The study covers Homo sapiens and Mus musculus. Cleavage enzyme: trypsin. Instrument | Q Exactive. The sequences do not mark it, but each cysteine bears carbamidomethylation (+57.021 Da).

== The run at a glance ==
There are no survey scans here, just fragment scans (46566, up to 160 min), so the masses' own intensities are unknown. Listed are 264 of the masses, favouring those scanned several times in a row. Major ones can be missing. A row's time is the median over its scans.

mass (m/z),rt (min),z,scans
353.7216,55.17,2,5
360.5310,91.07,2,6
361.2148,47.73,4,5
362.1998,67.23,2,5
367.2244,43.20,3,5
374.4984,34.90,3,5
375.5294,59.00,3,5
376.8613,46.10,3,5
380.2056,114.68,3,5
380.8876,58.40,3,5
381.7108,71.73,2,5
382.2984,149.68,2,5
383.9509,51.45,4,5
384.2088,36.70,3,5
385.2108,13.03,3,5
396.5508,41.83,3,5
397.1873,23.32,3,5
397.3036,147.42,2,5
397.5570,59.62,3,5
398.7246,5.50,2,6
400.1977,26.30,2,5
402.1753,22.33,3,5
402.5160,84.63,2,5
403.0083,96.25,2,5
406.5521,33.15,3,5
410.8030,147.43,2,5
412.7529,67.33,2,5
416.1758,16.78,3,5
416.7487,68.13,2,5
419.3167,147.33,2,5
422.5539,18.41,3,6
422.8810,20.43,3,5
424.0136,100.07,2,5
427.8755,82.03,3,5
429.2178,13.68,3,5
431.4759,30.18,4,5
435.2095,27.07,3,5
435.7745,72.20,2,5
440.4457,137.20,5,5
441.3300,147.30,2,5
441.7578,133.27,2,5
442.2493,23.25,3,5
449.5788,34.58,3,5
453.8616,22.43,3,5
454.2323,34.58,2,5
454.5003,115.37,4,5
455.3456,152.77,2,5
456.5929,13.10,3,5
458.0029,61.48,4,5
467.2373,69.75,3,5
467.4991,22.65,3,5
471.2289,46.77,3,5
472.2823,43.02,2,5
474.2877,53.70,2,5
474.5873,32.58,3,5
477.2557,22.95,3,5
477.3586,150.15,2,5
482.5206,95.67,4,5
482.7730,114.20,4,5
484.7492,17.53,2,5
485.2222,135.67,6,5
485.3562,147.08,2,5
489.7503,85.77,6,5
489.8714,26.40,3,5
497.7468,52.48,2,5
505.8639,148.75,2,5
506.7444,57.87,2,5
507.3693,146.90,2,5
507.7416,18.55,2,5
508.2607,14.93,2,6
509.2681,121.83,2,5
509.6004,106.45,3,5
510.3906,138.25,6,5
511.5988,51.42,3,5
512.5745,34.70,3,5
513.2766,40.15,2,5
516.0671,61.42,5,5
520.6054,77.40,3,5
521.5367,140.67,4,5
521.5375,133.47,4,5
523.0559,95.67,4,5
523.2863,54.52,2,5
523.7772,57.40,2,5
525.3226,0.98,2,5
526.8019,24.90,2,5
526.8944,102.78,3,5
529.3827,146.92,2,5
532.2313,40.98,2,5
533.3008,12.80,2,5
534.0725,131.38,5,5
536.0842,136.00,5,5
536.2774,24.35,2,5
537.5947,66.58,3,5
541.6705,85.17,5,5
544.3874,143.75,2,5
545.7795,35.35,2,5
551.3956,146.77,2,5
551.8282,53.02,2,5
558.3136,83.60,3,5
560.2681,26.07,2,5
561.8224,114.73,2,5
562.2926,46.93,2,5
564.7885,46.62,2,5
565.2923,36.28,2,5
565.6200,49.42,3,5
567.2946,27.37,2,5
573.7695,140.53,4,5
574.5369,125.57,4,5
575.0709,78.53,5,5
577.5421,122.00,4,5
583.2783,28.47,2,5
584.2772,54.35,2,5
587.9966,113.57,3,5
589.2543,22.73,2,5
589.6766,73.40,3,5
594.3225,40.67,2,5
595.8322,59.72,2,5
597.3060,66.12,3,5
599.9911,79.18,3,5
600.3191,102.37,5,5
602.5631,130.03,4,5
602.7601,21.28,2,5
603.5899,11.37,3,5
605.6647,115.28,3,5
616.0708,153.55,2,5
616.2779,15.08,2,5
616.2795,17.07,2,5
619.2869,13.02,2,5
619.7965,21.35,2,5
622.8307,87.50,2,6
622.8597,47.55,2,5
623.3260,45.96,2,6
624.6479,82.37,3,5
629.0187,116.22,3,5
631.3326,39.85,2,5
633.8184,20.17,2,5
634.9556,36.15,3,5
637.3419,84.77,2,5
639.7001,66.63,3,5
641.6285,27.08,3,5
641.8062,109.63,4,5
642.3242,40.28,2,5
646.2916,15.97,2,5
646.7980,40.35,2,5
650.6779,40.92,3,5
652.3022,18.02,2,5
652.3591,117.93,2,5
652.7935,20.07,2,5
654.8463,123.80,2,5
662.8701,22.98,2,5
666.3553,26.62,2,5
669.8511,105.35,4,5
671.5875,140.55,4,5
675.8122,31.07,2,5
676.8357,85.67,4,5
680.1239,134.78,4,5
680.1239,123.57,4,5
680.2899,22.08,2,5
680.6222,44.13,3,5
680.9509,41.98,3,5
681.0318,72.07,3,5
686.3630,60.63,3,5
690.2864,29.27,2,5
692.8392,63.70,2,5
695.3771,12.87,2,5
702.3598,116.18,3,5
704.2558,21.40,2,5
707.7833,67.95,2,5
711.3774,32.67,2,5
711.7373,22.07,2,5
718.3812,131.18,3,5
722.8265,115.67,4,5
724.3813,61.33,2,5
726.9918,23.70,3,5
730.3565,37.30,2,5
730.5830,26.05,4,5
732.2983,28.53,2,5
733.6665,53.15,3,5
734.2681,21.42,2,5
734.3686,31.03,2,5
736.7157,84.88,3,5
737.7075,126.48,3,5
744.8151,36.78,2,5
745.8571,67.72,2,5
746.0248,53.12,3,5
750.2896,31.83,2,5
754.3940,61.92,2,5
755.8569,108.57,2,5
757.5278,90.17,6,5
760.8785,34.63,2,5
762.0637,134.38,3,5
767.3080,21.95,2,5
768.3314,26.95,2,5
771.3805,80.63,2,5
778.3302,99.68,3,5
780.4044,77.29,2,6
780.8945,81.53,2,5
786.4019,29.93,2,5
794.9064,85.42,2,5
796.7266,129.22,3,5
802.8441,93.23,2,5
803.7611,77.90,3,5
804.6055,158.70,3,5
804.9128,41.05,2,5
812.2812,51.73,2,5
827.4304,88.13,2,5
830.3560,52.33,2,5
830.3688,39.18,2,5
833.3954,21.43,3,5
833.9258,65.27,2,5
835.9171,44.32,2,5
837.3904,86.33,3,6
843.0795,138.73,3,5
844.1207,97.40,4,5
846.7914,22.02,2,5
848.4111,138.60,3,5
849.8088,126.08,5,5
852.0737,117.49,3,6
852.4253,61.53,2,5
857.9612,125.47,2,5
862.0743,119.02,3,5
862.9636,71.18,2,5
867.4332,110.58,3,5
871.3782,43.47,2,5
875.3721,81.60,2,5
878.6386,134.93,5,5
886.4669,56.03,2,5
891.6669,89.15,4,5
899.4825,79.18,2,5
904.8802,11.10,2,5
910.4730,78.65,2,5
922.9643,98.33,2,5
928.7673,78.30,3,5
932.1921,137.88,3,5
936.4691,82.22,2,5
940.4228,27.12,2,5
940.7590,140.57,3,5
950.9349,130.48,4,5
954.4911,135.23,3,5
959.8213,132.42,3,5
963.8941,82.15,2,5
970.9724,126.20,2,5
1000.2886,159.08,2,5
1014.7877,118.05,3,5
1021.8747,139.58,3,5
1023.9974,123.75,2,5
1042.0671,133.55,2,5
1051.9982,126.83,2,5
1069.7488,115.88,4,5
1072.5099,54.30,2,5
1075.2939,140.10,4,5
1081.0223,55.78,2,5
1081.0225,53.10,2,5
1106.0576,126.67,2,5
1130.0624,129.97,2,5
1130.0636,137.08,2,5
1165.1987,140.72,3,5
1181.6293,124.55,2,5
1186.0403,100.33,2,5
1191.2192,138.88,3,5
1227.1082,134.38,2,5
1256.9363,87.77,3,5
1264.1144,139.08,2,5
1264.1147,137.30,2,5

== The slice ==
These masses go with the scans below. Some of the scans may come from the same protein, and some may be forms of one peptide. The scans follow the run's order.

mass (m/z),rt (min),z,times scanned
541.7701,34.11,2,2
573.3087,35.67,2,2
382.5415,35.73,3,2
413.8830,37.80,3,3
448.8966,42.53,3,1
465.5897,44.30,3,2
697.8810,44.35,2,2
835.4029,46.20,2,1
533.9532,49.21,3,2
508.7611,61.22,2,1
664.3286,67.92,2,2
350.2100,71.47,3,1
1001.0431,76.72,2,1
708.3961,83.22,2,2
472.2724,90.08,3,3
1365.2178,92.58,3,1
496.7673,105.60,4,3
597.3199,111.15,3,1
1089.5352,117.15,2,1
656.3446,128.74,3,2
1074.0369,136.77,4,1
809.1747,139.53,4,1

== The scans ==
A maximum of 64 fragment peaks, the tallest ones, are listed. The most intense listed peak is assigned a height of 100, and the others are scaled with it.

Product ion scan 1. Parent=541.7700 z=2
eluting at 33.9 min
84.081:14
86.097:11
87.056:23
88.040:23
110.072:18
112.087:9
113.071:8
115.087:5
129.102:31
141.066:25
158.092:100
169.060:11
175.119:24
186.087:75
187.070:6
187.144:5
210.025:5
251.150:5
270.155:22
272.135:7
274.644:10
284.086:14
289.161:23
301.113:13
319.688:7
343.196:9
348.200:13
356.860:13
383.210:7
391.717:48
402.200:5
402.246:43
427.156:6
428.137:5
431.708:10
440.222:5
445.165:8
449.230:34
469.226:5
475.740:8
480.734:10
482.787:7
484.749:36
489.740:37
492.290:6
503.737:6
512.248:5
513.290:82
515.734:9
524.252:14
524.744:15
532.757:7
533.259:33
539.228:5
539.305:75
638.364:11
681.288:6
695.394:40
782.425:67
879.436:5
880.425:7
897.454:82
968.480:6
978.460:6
Identified fragments: 175.12 [y1 +R], 289.16 [y2 +N], 402.25 [y3 +L], 539.31 [y4 +H], 319.69 [y5(2+) +V], 695.39 [y6 +G], 348.20 [y6(2+)], 782.43 [y7 +S], 391.72 [y7(2+)], 897.45 [y8 +D], 449.23 [y8(2+)], 968.48 [y9 +A], 484.75 [y9(2+)], 186.09 [b2 +NA], 301.11 [b3 +D], 445.17 [b5 +SG], 681.29 [b7 +VH], 272.14 [y2-NH3], 879.44 [y8-H2O], 880.43 [y8-NH3], 440.22 [y8-H2O(2+)], 475.74 [y9-H2O(2+)], 169.06 [b2-NH3], 284.09 [b3-NH3], 427.16 [b5-H2O], 428.14 [b5-NH3], 87.06 [a1], 158.09 [a2], 533.26 [prec-NH3(2+)], 187.07 [int AD], 251.15 [int HL], 86.10 [immonium L/I], 88.04 [immonium D], 110.07 [immonium H], 112.09 [immonium R-NH3]
Sequence: NADSGVHLNR 99%

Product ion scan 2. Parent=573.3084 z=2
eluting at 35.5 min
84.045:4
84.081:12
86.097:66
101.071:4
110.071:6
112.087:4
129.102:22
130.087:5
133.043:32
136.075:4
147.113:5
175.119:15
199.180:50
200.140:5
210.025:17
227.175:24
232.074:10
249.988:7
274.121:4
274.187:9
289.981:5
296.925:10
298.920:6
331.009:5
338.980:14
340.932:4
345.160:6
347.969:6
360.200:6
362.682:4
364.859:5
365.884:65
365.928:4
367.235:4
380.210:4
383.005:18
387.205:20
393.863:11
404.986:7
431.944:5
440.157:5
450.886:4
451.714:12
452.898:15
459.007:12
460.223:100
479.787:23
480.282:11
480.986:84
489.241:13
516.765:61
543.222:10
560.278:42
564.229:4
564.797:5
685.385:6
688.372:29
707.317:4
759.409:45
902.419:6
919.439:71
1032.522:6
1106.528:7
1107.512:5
Identified fragments: 175.12 [y1 +R], 360.20 [y3 +NA], 489.24 [y4 +E], 560.28 [y5 +A], 688.37 [y6 +K], 759.41 [y7 +A], 380.21 [y7(2+)], 919.44 [y8 +C], 460.22 [y8(2+)], 1032.52 [y9 +L], 516.77 [y9(2+)], 227.18 [b2 +IL], 387.21 [b3 +C], 902.42 [y8-NH3], 451.71 [y8-NH3(2+)], 199.18 [a2], 564.80 [prec-NH3(2+)], 200.14 [int AK], 232.07 [int CA], 274.12 [int LC], 345.16 [int LCA], 84.05 [immonium E-H2O], 84.08 [immonium K-NH3], 86.10 [immonium L/I], 112.09 [immonium R-NH3], 133.04 [immonium C(cam)]
Sequence: ILCAKAENAR 99%

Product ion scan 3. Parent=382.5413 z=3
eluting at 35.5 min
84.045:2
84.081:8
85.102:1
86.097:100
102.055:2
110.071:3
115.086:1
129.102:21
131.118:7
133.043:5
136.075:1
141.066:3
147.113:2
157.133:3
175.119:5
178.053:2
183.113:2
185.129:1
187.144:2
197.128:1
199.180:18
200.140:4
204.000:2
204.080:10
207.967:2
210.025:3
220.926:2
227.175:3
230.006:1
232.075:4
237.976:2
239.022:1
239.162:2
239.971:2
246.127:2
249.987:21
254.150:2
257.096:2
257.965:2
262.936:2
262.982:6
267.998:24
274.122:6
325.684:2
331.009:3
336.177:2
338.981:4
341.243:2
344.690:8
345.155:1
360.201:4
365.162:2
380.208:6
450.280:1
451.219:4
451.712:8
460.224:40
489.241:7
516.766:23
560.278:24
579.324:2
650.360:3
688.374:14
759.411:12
The same neutral mass as scan 2, at another charge and at about the same time. Recurring here: scan 2's y3, y4, y5, y6, y7, y7(2+), y8(2+) and y9(2+).
Identified fragments: 175.12 [y1 +R], 360.20 [y3 +NA], 489.24 [y4 +E], 560.28 [y5 +A], 688.37 [y6 +K], 344.69 [y6(2+)], 759.41 [y7 +A], 380.21 [y7(2+)], 460.22 [y8(2+) +C], 516.77 [y9(2+) +L], 227.18 [b2 +IL], 336.18 [y6-NH3(2+)], 451.22 [y8-H2O(2+)], 451.71 [y8-NH3(2+)], 199.18 [a2], 200.14 [int AK], 204.08 [int CA-CO], 232.08 [int CA], 246.13 [int LC-CO], 274.12 [int LC], 84.05 [immonium E-H2O], 84.08 [immonium K-NH3], 86.10 [immonium L/I], 102.06 [immonium E], 133.04 [immonium C(cam)]
Sequence: ILCAKAENAR 99%

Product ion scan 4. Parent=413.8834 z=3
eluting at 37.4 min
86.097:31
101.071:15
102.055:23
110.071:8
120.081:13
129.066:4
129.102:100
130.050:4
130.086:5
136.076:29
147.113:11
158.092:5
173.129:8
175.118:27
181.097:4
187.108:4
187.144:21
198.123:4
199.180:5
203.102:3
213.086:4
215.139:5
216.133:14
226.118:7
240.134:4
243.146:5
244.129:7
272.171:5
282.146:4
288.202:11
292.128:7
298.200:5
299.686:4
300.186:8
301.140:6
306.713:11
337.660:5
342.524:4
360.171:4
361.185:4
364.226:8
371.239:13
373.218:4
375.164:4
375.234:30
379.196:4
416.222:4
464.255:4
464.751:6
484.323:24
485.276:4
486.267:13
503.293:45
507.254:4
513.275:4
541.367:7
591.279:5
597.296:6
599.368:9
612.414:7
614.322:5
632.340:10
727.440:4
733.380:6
Identified fragments: 175.12 [y1 +R], 288.20 [y2 +L], 375.23 [y3 +S], 503.29 [y4 +Q], 632.34 [y5 +E], 733.38 [y6 +T], 216.13 [b2 +SK], 379.20 [b3 +Y], 507.25 [b4 +Q], 158.09 [y1-NH3], 485.28 [y4-H2O], 486.27 [y4-NH3], 243.15 [y4-H2O(2+)], 614.32 [y5-H2O], 198.12 [b2-H2O], 361.19 [b3-H2O], 181.10 [b3-H2O(2+)], 591.28 [b5-NH3], 360.17 [b6-H2O(2+)], 86.10 [immonium L/I], 101.07 [immonium Q], 102.06 [immonium E], 136.08 [immonium Y]
Sequence: SKYQTEQSLR 98%

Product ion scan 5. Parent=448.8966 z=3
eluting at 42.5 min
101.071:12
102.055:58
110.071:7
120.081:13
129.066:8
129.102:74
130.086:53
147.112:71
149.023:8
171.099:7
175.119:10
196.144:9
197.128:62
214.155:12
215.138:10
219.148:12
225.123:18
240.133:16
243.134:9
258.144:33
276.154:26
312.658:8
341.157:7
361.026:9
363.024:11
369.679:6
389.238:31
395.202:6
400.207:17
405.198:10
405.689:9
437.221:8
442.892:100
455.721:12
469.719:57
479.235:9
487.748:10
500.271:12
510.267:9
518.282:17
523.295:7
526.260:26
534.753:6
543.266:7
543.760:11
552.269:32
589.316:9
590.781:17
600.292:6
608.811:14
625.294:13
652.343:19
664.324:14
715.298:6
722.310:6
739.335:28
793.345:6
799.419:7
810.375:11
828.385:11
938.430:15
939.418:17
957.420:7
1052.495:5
Identified fragments: 147.11 [y1 +K], 276.15 [y2 +E], 389.24 [y3 +L], 518.28 [y4 +E], 589.32 [y5 +A], 487.75 [y8(2+) +RDN], 552.27 [y9(2+) +E], 608.81 [y10(2+) +L], 129.10 [y1-H2O], 130.09 [y1-NH3], 258.14 [y2-H2O], 500.27 [y4-H2O], 479.24 [y8-NH3(2+)], 543.27 [y9-H2O(2+)], 543.76 [y9-NH3(2+)], 600.29 [y10-NH3(2+)], 225.12 [b2-NH3], 510.27 [b4-NH3], 625.29 [b5-NH3], 312.66 [b5-H2O(2+)], 739.34 [b6-NH3], 369.68 [b6-H2O(2+)], 810.38 [b7-NH3], 405.20 [b7-H2O(2+)], 405.69 [b7-NH3(2+)], 938.43 [b8-H2O], 939.42 [b8-NH3], 469.72 [b8-H2O(2+)], 1052.50 [b9-NH3], 526.26 [b9-H2O(2+)], 590.78 [b10-H2O(2+)], 101.07 [a1], 214.16 [a2], 442.89 [prec-H2O(3+)], 215.14 [int LE-CO], 243.13 [int LE], 102.06 [immonium E]
Sequence: QLERDNAELEK 99%

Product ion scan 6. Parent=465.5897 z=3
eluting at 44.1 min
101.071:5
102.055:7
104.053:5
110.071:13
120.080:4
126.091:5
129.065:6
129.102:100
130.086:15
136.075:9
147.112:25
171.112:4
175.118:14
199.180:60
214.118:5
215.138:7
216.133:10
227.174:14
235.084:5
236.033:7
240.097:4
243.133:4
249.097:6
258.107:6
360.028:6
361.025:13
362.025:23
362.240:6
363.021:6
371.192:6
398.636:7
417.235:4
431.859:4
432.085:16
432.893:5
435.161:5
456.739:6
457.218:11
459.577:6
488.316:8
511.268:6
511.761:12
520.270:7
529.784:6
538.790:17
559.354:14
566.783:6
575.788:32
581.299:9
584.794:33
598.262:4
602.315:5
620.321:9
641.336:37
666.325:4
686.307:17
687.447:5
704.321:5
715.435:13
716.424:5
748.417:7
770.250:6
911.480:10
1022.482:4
Identified fragments: 147.11 [y1 +K], 362.24 [y3 +SK], 620.32 [y5 +EE], 748.42 [y6 +K], 911.48 [y7 +Y], 520.27 [y8(2+) +Q], 584.79 [y9(2+) +E], 641.34 [y10(2+) +L], 227.17 [b2 +LL], 129.10 [y1-H2O], 130.09 [y1-NH3], 602.32 [y5-H2O], 511.27 [y8-H2O(2+)], 511.76 [y8-NH3(2+)], 575.79 [y9-H2O(2+)], 199.18 [a2], 371.19 [int LEQ], 101.07 [immonium Q], 102.06 [immonium E], 136.08 [immonium Y]
Sequence: LLEQYKEESKK 99%

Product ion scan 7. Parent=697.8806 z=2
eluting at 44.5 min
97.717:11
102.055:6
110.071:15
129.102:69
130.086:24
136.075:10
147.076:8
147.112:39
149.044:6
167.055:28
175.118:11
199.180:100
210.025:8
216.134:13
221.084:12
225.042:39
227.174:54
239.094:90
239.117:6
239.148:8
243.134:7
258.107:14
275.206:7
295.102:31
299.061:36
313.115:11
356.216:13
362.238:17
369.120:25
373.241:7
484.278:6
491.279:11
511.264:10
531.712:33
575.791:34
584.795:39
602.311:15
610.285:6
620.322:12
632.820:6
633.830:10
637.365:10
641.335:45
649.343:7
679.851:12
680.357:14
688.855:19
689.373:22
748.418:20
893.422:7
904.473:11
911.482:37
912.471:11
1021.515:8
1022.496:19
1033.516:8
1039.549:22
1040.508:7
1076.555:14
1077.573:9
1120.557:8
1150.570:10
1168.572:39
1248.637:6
The same neutral mass as scan 6, at another charge and at about the same time. Shared peaks include scan 6's b2, y1, y3, y5, y6, y7, y9(2+) and y10(2+).
Identified fragments: 147.11 [y1 +K], 275.21 [y2 +K], 362.24 [y3 +S], 491.28 [y4 +E], 620.32 [y5 +E], 748.42 [y6 +K], 911.48 [y7 +Y], 1039.55 [y8 +Q], 1168.57 [y9 +E], 584.80 [y9(2+)], 641.34 [y10(2+) +L], 227.17 [b2 +LL], 356.22 [b3 +E], 484.28 [b4 +Q], 904.47 [b7 +YKE], 1033.52 [b8 +E], 1120.56 [b9 +S], 1248.64 [b10 +K], 129.10 [y1-H2O], 130.09 [y1-NH3], 602.31 [y5-H2O], 1021.52 [y8-H2O], 511.26 [y8-H2O(2+)], 1150.57 [y9-H2O], 575.79 [y9-H2O(2+)], 632.82 [y10-NH3(2+)], 199.18 [a2], 216.13 [int SK], 243.13 [int LE], 258.11 [int EQ], 102.06 [immonium E], 136.08 [immonium Y]
Sequence: LLEQYKEESKK 99%

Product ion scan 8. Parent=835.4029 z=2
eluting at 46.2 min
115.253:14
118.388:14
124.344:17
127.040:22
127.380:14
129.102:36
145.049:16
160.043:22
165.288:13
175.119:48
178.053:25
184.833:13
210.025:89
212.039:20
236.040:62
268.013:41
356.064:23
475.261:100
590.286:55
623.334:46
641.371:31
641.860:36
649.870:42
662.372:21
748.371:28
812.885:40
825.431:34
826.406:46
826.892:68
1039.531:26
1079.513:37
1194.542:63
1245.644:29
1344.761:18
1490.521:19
Identified fragments: 175.12 [y1 +R], 475.26 [y5], 590.29 [y6 +D], 1079.51 [b9], 1194.54 [b10 +D]
Sequence: TTNVRQTYDDGAATR picked at isotope +1 60%

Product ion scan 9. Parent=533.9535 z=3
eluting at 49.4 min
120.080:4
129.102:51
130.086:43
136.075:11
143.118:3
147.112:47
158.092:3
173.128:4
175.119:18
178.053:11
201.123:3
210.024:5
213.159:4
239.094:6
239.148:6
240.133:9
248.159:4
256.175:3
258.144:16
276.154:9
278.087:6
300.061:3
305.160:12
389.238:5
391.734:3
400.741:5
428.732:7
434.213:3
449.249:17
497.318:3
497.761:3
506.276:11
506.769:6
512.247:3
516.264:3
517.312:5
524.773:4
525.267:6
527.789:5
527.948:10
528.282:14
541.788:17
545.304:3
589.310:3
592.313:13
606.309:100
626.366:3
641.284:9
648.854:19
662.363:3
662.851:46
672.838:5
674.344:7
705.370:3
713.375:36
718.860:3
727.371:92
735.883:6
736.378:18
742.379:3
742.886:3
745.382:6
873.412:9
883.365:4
Relative to scan 5, this peptide measures about 255.17 Da heavier. Shared peaks include that scan's y1, y2, y3 and y5.
Identified fragments: 147.11 [y1 +K], 276.15 [y2 +E], 389.24 [y3 +L], 589.31 [y5 +AE], 672.84 [y11(2+)], 256.18 [b2 +VR], 497.32 [b4 +QL], 626.37 [b5 +E], 391.73 [b6(2+) +R], 449.25 [b7(2+) +D], 506.28 [b8(2+) +N], 541.79 [b9(2+) +A], 606.31 [b10(2+) +E], 662.85 [b11(2+) +L], 727.37 [b12(2+) +E], 129.10 [y1-H2O], 130.09 [y1-NH3], 258.14 [y2-H2O], 742.38 [y12-NH3(2+)], 239.15 [b2-NH3], 120.08 [b2-NH3(2+)], 497.76 [b8-NH3(2+)], 718.86 [b12-NH3(2+)], 527.95 [prec-H2O(3+)], 528.28 [prec-NH3(3+)], 742.89 [y12-NH3(2+) isotope]
Sequence: VRQLERDNAELEK 99%

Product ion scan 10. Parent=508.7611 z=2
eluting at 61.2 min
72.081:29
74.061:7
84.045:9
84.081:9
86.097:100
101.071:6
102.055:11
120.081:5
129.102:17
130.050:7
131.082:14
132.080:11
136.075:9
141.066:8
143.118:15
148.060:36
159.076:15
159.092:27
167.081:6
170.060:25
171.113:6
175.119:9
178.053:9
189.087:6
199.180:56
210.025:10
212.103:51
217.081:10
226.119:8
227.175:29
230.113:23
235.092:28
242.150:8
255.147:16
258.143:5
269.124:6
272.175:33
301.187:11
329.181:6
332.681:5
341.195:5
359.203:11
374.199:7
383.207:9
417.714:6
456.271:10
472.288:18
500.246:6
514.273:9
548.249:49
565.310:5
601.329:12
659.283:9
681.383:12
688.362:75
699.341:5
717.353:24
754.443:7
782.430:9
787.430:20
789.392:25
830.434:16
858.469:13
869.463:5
Identified fragments: 148.06 [y1 +E], 235.09 [y2 +S], 717.35 [y6], 830.43 [y7 +I], 456.27 [b3 +WIR], 681.38 [b5 +PQ], 341.20 [b5(2+)], 782.43 [b6 +T], 869.46 [b7 +S], 130.05 [y1-H2O], 217.08 [y2-H2O], 699.34 [y6-H2O], 332.68 [b5-NH3(2+)], 383.21 [b6-NH3(2+)], 272.18 [a2], 500.25 [prec-NH3(2+)], 74.06 [immonium T], 84.05 [immonium E-H2O], 86.10 [immonium L/I], 101.07 [immonium Q], 102.06 [immonium E], 159.09 [immonium W]
Sequence: WIRPQTSE 99%
Probably co-isolated: ASAVSELSPR, charge 2, m/z 508.77; its peaks: 159.08 [b2], 175.12 [y1], 230.11 [b3], 329.18 [b4], 359.20 [y3], 472.29 [y4], 601.33 [y5], 688.36 [y6], 787.43 [y7], 858.47 [y8]

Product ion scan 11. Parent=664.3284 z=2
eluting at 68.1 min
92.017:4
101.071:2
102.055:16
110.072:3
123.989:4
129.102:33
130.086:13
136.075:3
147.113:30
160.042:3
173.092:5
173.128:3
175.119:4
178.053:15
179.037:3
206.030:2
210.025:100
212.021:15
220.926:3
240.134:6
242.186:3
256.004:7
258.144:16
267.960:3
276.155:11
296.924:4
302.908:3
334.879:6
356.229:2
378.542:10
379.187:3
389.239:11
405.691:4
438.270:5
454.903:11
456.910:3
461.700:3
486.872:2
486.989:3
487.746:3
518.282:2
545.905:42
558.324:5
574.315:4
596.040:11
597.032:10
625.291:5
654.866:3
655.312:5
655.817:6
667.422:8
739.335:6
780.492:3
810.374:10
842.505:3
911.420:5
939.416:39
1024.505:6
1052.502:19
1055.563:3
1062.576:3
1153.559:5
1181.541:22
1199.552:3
Against scan 5, this peptide measures about 17.03 Da lighter. The peaks in common include that scan's y1, y2, y3, y4 and y8(2+).
Identified fragments: 147.11 [y1 +K], 276.16 [y2 +E], 389.24 [y3 +L], 518.28 [y4 +E], 487.75 [y8(2+)], 625.29 [b5], 739.34 [b6 +N], 810.37 [b7 +A], 405.69 [b7(2+)], 939.42 [b8 +E], 1052.50 [b9 +L], 1181.54 [b10 +E], 129.10 [y1-H2O], 130.09 [y1-NH3], 258.14 [y2-H2O], 461.70 [b8-NH3(2+)], 911.42 [a8], 1024.51 [a9], 655.82 [prec-NH3(2+)], 101.07 [immonium Q], 102.06 [immonium E]
Sequence: [Gln->pyro-Glu]-QLERDNAELEK 99%

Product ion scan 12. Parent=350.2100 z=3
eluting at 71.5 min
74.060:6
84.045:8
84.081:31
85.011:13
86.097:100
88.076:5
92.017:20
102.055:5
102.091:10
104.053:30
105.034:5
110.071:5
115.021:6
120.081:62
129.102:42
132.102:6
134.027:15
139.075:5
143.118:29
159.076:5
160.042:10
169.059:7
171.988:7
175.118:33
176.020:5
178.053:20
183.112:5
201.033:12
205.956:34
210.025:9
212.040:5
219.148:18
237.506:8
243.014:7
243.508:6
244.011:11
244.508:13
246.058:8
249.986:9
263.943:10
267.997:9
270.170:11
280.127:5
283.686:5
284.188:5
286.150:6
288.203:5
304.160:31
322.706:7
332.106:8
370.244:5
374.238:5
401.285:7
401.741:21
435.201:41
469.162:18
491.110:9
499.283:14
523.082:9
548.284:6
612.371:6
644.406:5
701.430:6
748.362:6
Identified fragments: 175.12 [y1 +R], 288.20 [y2 +L], 401.29 [y3 +I], 644.41 [y5 +N[Deamidated]K], 322.71 [y5(2+)], 701.43 [y6 +G], 401.74 [y7(2+) +T], 219.15 [a2], 74.06 [immonium T], 84.08 [immonium K-NH3], 86.10 [immonium L/I], 120.08 [immonium F]
Sequence: FVTGN[Deamidated]KILR 85%

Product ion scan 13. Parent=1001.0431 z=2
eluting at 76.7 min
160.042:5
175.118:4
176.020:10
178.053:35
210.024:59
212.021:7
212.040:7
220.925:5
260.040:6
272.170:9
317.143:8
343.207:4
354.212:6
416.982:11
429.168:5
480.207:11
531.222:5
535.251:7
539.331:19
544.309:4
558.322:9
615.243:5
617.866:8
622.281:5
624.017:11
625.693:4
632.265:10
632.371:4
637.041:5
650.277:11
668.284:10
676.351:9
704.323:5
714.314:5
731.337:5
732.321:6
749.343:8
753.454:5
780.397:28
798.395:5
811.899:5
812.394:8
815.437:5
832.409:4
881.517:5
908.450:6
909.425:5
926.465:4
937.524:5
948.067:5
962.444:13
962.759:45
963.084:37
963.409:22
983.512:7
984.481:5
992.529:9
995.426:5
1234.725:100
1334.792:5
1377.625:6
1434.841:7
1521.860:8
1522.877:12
Identified fragments: 175.12 [y1 +R], 272.17 [y2 +P], 343.21 [y3 +A], 539.33 [y5 +PV], 753.45 [y7 +TL], 881.52 [y8 +Q], 1234.73 [y11 +PQK], 617.87 [y11(2+)], 1434.84 [y13 +TV], 1521.86 [y14 +S], 317.14 [b3 +TTN], 480.21 [b4 +Y], 668.28 [b6 +ST], 780.40 [b14(2+)], 650.28 [b6-H2O], 749.34 [b7-H2O], 992.53 [prec-NH3(2+)], 354.21 [int PQK]
Sequence: TTNYSTVPQKQTLPVAPR 99%

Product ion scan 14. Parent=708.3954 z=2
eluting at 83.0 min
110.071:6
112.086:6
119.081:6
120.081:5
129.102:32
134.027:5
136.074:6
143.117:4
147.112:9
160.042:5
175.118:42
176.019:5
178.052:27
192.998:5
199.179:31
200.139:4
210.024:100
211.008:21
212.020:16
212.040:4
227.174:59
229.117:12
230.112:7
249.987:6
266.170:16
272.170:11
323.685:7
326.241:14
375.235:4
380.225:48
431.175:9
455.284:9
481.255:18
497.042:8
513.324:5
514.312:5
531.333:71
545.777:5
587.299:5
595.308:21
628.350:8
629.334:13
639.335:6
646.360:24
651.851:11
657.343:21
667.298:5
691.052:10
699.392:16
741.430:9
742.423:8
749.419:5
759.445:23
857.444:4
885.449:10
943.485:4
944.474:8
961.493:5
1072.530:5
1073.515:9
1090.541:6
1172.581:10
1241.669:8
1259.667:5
Identified fragments: 175.12 [y1 +R], 531.33 [y4 +SIR], 646.36 [y5 +N[Deamidated]], 759.45 [y6 +I], 380.23 [y6(2+)], 961.49 [y8 +SD], 481.26 [y8(2+)], 1090.54 [y9 +E], 545.78 [y9(2+)], 595.31 [y10(2+) +V], 651.85 [y11(2+) +L], 227.17 [b2 +LL], 326.24 [b3 +V], 455.28 [b4 +E], 657.34 [b6 +SD], 885.45 [b8 +IN[Deamidated]], 1241.67 [b11 +SIR], 513.32 [y4-H2O], 514.31 [y4-NH3], 628.35 [y5-H2O], 629.33 [y5-NH3], 741.43 [y6-H2O], 742.42 [y6-NH3], 857.44 [y7-NH3], 943.49 [y8-H2O], 944.47 [y8-NH3], 1072.53 [y9-H2O], 1073.52 [y9-NH3], 1172.58 [y10-NH3], 639.34 [b6-H2O], 199.18 [a2], 699.39 [prec-H2O(2+)], 229.12 [int VE], 431.18 [int VESD], 112.09 [immonium R-NH3]
Sequence: LLVESDIN[Deamidated]SIRR 99%

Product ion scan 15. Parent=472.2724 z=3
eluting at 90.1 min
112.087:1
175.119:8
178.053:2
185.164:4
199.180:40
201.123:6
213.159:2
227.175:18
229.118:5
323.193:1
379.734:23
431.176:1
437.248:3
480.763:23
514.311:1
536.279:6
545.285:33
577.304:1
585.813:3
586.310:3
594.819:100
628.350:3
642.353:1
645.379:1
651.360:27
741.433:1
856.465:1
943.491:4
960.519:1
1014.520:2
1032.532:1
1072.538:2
Compared with scan 14, the neutral mass is about 0.98 Da lighter. The peaks in common include that scan's b2 and y1. Moved by the same mass, divided by the ion's charge: scan 14's y5 to 645.38, y6(2+) to 379.73, y8 to 960.52, y8(2+) to 480.76, y9(2+) to 545.29.
Identified fragments: 175.12 [y1 +R], 645.38 [y5], 323.19 [y5(2+)], 379.73 [y6(2+) +I], 437.25 [y7(2+) +D], 960.52 [y8 +S], 480.76 [y8(2+)], 545.29 [y9(2+) +E], 594.82 [y10(2+) +V], 651.36 [y11(2+) +L], 227.18 [b2 +LL], 514.31 [y4-NH3], 628.35 [y5-NH3], 741.43 [y6-NH3], 856.47 [y7-NH3], 943.49 [y8-NH3], 1072.54 [y9-NH3], 536.28 [y9-H2O(2+)], 585.81 [y10-H2O(2+)], 586.31 [y10-NH3(2+)], 642.35 [y11-H2O(2+)], 199.18 [a2], 185.16 [int LV-CO], 201.12 [int SI], 213.16 [int LV], 229.12 [int VE], 431.18 [int VESD], 112.09 [immonium R-NH3]
Sequence: LLVESDINSIRR 99%

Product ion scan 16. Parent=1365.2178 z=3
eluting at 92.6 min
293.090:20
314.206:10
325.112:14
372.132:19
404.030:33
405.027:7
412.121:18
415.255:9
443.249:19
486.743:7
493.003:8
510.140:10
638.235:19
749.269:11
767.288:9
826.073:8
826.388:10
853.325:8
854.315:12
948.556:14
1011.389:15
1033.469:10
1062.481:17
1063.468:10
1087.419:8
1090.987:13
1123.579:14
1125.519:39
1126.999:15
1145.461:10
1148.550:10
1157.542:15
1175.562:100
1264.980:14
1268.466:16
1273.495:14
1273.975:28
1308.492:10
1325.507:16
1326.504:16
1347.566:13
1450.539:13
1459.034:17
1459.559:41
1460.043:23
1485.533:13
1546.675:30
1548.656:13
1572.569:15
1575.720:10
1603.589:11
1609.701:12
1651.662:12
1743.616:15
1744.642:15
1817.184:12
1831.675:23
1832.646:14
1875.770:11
Identified fragments: 293.09 [y2 +CN], 510.14 [y4 +GC], 638.24 [y5 +K], 853.33 [y7 +SQ], 1011.39 [y9 +GT], 1268.47 [y11 +PC], 1325.51 [y12 +G], 1485.53 [y13 +C], 1572.57 [y14 +S], 1743.62 [y16 +GN], 1273.50 [y24(2+)], 1459.03 [y27(2+) +PCN], 314.21 [b3 +SLL], 443.25 [b4 +E], 1062.48 [b9], 1175.56 [b10 +L], 1546.68 [b13 +PCN], 749.27 [y6-NH3], 1308.49 [y12-NH3], 1264.98 [y24-NH3(2+)], 1450.54 [y27-NH3(2+)], 1157.54 [b10-H2O], 415.26 [a4], 372.13 [int PCN], 1326.50 [y12 isotope]
Sequence: SLLESEDCKLPCNPCATTNASGNSCGPCGTSQKGCCN picked at isotope +2 75%; or SLLESEDCKLPCNPCATTN[Deamidated]ASGNSCGPCGTSQKGCCN picked at isotope +1 10%
The extra dalton could be deamidation or an isotope peak.

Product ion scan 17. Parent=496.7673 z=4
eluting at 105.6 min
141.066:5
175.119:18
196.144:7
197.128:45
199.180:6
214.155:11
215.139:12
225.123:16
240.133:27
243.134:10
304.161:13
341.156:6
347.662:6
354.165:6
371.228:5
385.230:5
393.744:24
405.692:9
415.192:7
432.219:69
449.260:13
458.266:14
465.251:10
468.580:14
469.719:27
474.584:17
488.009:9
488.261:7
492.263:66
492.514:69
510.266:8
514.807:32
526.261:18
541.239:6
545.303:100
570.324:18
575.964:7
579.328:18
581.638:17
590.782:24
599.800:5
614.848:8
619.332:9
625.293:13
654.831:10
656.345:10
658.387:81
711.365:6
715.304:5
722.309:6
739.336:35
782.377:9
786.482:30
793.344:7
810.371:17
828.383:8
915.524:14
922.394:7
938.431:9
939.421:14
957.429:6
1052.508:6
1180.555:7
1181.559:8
Identified fragments: 175.12 [y1 +R], 304.16 [y2 +E], 432.22 [y3 +Q], 545.30 [y4 +I], 658.39 [y5 +L], 786.48 [y6 +K], 393.74 [y6(2+)], 915.52 [y7 +E], 458.27 [y7(2+)], 514.81 [y8(2+) +L], 579.33 [y9(2+) +E], 614.85 [y10(2+) +A], 581.64 [y14(3+)], 619.33 [y15(3+) +L], 415.19 [y3-NH3], 385.23 [y6-NH3(2+)], 449.26 [y7-H2O(2+)], 570.32 [y9-H2O(2+)], 225.12 [b2-NH3], 354.17 [b3-NH3], 510.27 [b4-NH3], 625.29 [b5-NH3], 739.34 [b6-NH3], 810.37 [b7-NH3], 405.69 [b7-NH3(2+)], 938.43 [b8-H2O], 939.42 [b8-NH3], 469.72 [b8-H2O(2+)], 1052.51 [b9-NH3], 526.26 [b9-H2O(2+)], 1180.56 [b10-H2O], 590.78 [b10-H2O(2+)], 654.83 [b11-H2O(2+)], 711.37 [b12-H2O(2+)], 214.16 [a2], 492.26 [prec-H2O(4+)], 492.51 [prec-NH3(4+)], 215.14 [int LE-CO], 243.13 [int LE], 371.23 [int LEK], 1181.56 [b10-H2O isotope]
Sequence: QLERDNAELEKLIQER 99%

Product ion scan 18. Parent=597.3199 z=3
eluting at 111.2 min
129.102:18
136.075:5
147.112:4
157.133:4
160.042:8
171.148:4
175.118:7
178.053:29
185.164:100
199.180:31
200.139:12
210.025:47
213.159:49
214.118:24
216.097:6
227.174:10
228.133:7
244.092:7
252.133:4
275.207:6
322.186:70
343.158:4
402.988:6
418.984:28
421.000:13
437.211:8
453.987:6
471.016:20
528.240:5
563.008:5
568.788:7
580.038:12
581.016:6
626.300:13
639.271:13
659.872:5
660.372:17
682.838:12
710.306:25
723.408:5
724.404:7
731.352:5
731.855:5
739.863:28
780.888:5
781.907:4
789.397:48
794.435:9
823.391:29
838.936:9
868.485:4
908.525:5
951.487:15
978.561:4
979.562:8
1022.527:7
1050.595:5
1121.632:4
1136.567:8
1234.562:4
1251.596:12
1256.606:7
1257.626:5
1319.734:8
Identified fragments: 175.12 [y1 +R], 322.19 [y2 +F], 437.21 [y3 +D], 639.27 [y5 +SD], 710.31 [y6 +A], 823.39 [y7 +L], 951.49 [y8 +K], 1022.53 [y9 +A], 1136.57 [y10 +N], 568.79 [y10(2+)], 1251.60 [y11 +D], 626.30 [y11(2+)], 682.84 [y12(2+) +I], 739.86 [y13(2+) +N], 789.40 [y14(2+) +V], 838.94 [y15(2+) +V], 213.16 [b2 +LV], 1234.56 [y11-NH3], 731.35 [y13-NH3(2+)], 780.89 [y14-NH3(2+)], 185.16 [a2], 200.14 [int AK], 214.12 [int VN], 228.13 [int NI], 343.16 [int NID], 731.86 [y13-NH3(2+) isotope]
Sequence: LVVNIDNAKLASDDFR 99%

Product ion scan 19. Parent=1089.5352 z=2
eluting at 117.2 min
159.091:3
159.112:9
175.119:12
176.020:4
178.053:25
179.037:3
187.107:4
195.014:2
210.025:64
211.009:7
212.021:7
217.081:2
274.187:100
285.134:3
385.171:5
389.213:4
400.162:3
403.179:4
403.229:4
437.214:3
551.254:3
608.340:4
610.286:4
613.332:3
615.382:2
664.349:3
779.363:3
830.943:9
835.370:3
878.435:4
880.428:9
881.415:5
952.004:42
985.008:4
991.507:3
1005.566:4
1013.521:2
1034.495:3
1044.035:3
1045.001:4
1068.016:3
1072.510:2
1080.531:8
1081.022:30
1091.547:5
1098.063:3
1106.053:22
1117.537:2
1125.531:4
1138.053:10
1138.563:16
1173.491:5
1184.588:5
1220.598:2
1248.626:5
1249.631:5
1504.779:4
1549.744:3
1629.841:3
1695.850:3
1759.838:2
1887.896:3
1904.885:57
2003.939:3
Identified fragments: 175.12 [y1 +R], 274.19 [y2 +V], 389.21 [y3 +D], 615.38 [y5 +LL], 1005.57 [y8 +YQV], 1504.78 [y12], 830.94 [y13(2+) +R], 952.00 [y15(2+) +LE], 1173.49 [b9], 1904.89 [b15], 2003.94 [b16 +V], 1080.53 [prec-H2O(2+)], 1081.02 [prec-NH3(2+)]
Sequence: CDLERQNQEYQVLLDVR 99%

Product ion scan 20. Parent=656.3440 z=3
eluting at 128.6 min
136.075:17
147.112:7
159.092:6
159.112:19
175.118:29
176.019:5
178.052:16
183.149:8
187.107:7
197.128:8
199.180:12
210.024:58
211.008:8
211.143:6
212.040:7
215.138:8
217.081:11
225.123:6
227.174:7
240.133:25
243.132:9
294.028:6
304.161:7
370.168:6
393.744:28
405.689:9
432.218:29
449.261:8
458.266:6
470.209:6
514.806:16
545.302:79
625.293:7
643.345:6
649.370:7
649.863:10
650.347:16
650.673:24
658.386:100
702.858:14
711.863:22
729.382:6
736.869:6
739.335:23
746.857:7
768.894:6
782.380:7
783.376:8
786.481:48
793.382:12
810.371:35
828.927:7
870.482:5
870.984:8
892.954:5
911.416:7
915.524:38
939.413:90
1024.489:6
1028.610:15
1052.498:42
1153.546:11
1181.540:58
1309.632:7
Compared with scan 17, this peptide measures about 17.03 Da lighter. The peaks in common include scan 17's y3, y4, y5, y6, y6(2+), y7, y7(2+) and y8(2+).
Identified fragments: 175.12 [y1 +R], 304.16 [y2 +E], 432.22 [y3 +Q], 545.30 [y4 +I], 658.39 [y5 +L], 786.48 [y6 +K], 393.74 [y6(2+)], 915.52 [y7 +E], 458.27 [y7(2+)], 1028.61 [y8 +L], 514.81 [y8(2+)], 729.38 [y12(2+)], 225.12 [b2 +[Gln->pyro-Glu]-QL], 625.29 [b5 +ERD], 739.34 [b6 +N], 370.17 [b6(2+)], 810.37 [b7 +A], 405.69 [b7(2+)], 939.41 [b8 +E], 470.21 [b8(2+)], 1052.50 [b9 +L], 1181.54 [b10 +E], 1309.63 [b11 +K], 711.86 [b12(2+) +L], 449.26 [y7-H2O(2+)], 702.86 [b12-H2O(2+)], 197.13 [a2], 782.38 [a7], 911.42 [a8], 1153.55 [a10], 650.67 [prec-NH3(3+)], 199.18 [int LI-CO], 215.14 [int LE-CO], 227.17 [int LI], 243.13 [int LE]
Sequence: [Gln->pyro-Glu]-QLERDNAELEKLIQER 99%

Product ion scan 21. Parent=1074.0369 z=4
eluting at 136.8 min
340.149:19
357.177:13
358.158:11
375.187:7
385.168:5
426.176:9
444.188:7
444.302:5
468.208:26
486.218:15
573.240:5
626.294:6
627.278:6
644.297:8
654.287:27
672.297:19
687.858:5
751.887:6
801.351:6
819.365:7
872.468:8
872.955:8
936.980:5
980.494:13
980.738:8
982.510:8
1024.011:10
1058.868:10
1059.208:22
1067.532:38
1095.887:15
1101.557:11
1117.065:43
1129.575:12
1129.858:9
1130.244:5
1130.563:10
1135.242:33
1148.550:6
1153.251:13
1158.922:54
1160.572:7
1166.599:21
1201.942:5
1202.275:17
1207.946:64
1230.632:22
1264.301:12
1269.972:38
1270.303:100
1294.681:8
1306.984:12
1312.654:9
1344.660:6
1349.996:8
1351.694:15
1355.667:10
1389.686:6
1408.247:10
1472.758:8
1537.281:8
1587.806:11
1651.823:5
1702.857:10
Identified fragments: 444.30 [y3 +LRR], 687.86 [y11(2+)], 751.89 [y12(2+) +Q], 872.47 [y14(2+) +QL], 936.98 [y15(2+) +E], 980.49 [y16(2+) +S], 1024.01 [y17(2+) +S], 1067.53 [y18(2+) +S], 1117.07 [y19(2+) +V], 1166.60 [y20(2+) +V], 1230.63 [y21(2+) +Q], 1294.68 [y22(2+) +K], 1351.69 [y23(2+) +N], 1408.25 [y24(2+) +L], 1472.76 [y25(2+) +E], 1537.28 [y26(2+) +E], 1587.81 [y27(2+) +T], 1058.87 [y27(3+)], 1651.82 [y28(2+) +Q], 1101.56 [y28(3+)], 1135.24 [y29(3+) +T], 1158.92 [y30(3+) +A], 1207.95 [y31(3+) +F], 1269.97 [y32(3+) +W], 1312.65 [y33(3+) +Q], 1355.67 [y34(3+) +E], 358.16 [b3 +EVE], 486.22 [b4 +Q], 672.30 [b5 +W], 819.37 [b6 +F], 340.15 [b3-H2O], 468.21 [b4-H2O], 654.29 [b5-H2O], 801.35 [b6-H2O], 357.18 [int VEQ], 426.18 [int EQW-H2O], 444.19 [int EQW], 1059.21 [y27(3+) isotope], 1270.30 [y32(3+) isotope]
Sequence: EVEQWFATQTEELNKQVVSSSEQLQSCQAEIIELRR 99%

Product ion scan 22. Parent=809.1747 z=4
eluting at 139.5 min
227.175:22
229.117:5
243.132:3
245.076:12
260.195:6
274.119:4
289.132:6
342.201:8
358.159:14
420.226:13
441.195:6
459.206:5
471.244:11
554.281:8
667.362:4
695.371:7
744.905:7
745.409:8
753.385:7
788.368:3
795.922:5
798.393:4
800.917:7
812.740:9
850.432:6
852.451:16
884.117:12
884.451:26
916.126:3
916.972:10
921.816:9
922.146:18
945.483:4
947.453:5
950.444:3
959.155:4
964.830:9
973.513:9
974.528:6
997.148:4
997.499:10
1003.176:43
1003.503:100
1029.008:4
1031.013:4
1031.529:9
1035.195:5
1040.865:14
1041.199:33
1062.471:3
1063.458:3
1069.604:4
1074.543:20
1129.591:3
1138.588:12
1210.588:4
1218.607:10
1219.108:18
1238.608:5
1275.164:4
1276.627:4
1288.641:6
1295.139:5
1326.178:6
Identified fragments: 260.20 [y2 +LK], 420.23 [y3 +C], 695.37 [y11(2+)], 744.91 [y12(2+) +V], 852.45 [y14(2+) +SQ], 916.97 [y15(2+) +E], 973.51 [y16(2+) +L], 1074.54 [y18(2+) +SD], 1138.59 [y19(2+) +K], 1218.61 [y20(2+) +C], 812.74 [y20(3+)], 850.43 [y21(3+) +L], 884.12 [y22(3+) +T], 921.82 [y23(3+) +L], 964.83 [y24(3+) +E], 1003.18 [y25(3+) +D], 1040.87 [y26(3+) +L], 227.18 [b2 +IL], 342.20 [b3 +D], 471.24 [b4 +E], 1288.64 [b11], 1031.01 [b18(2+)], 1129.59 [y19-H2O(2+)], 667.36 [b6-H2O], 229.12 [int LD], 243.13 [int EL], 245.08 [int DE], 274.12 [int LC], 289.13 [int CK], 358.16 [int LDE], 459.21 [int DELT], 745.41 [y12(2+) isotope], 884.45 [y22(3+) isotope], 922.15 [y23(3+) isotope], 1003.50 [y25(3+) isotope], 1041.20 [y26(3+) isotope], 1219.11 [y20(2+) isotope]
Sequence: ILDELTLCKSDLESQVESLREELICLK 99%

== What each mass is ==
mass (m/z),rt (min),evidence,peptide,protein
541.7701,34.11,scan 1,NADSGVHLNR,ZC3H14
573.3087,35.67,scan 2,ILCAKAENAR,"KRT34 of Homo sapiens (or a close relative), a contaminant"
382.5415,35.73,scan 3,ILCAKAENAR,"KRT34 of Homo sapiens (or a close relative), a contaminant"
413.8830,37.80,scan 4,SKYQTEQSLR,"KRT34 of Homo sapiens (or a close relative), a contaminant"
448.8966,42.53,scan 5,QLERDNAELEK,"KRT34 of Homo sapiens (or a close relative), a contaminant"
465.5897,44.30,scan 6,LLEQYKEESKK,HNRNPU
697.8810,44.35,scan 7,LLEQYKEESKK,HNRNPU
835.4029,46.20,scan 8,TTNVRQTYDDGAATR picked at isotope +1 (uncertain),"ZC3H14, if the peptide is right"
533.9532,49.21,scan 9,VRQLERDNAELEK,"KRT34 of Homo sapiens (or a close relative), a contaminant"
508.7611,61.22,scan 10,WIRPQTSE,ZC3H14
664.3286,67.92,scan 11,[Gln->pyro-Glu]-QLERDNAELEK,"KRT34 of Homo sapiens (or a close relative), a contaminant"
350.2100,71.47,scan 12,FVTGN[Deamidated]KILR,RPS13
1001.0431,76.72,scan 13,TTNYSTVPQKQTLPVAPR,ZC3H14
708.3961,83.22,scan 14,LLVESDIN[Deamidated]SIRR,"KRT34 of Homo sapiens (or a close relative), a contaminant"
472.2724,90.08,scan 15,LLVESDINSIRR,"KRT34 of Homo sapiens (or a close relative), a contaminant"
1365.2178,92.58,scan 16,SLLESEDCKLPCNPCATTNASGNSCGPCGTSQKGCCN picked at isotope +2 (uncertain),"KRT34 of Homo sapiens (or a close relative), a contaminant"
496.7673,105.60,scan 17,QLERDNAELEKLIQER,"KRT34 of Homo sapiens (or a close relative), a contaminant"
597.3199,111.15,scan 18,LVVNIDNAKLASDDFR,"KRT34 of Homo sapiens (or a close relative), a contaminant"
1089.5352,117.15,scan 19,CDLERQNQEYQVLLDVR,"KRT34 of Homo sapiens (or a close relative), a contaminant"
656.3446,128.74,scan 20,[Gln->pyro-Glu]-QLERDNAELEKLIQER,"KRT34 of Homo sapiens (or a close relative), a contaminant"
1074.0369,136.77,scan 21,EVEQWFATQTEELNKQVVSSSEQLQSCQAEIIELRR,"KRT34 of Homo sapiens (or a close relative), a contaminant"
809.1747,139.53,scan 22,ILDELTLCKSDLESQVESLREELICLK,"KRT34 of Homo sapiens (or a close relative), a contaminant"

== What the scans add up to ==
- Scans 1, 10 and 13: 3 peptides of Zinc finger CCCH domain-containing protein 14 (ZC3H14, Q6PJT7, Homo sapiens). These scans cover residues 222-231, 369-386 and 729-736 of its 736 residues. Scan 8 may belong here too.
- Scans 2, 3, 4, 5, 9, 11, 14, 15, 16, 17, 18, 19, 20, 21 and 22: 11 peptides of Keratin, type I cuticular Ha4 (KRT34, O76011, Homo sapiens), a common contaminant. These scans cover residues 74-91, 117-191, 242-277, 330-346 and 358-394 of its 394 residues.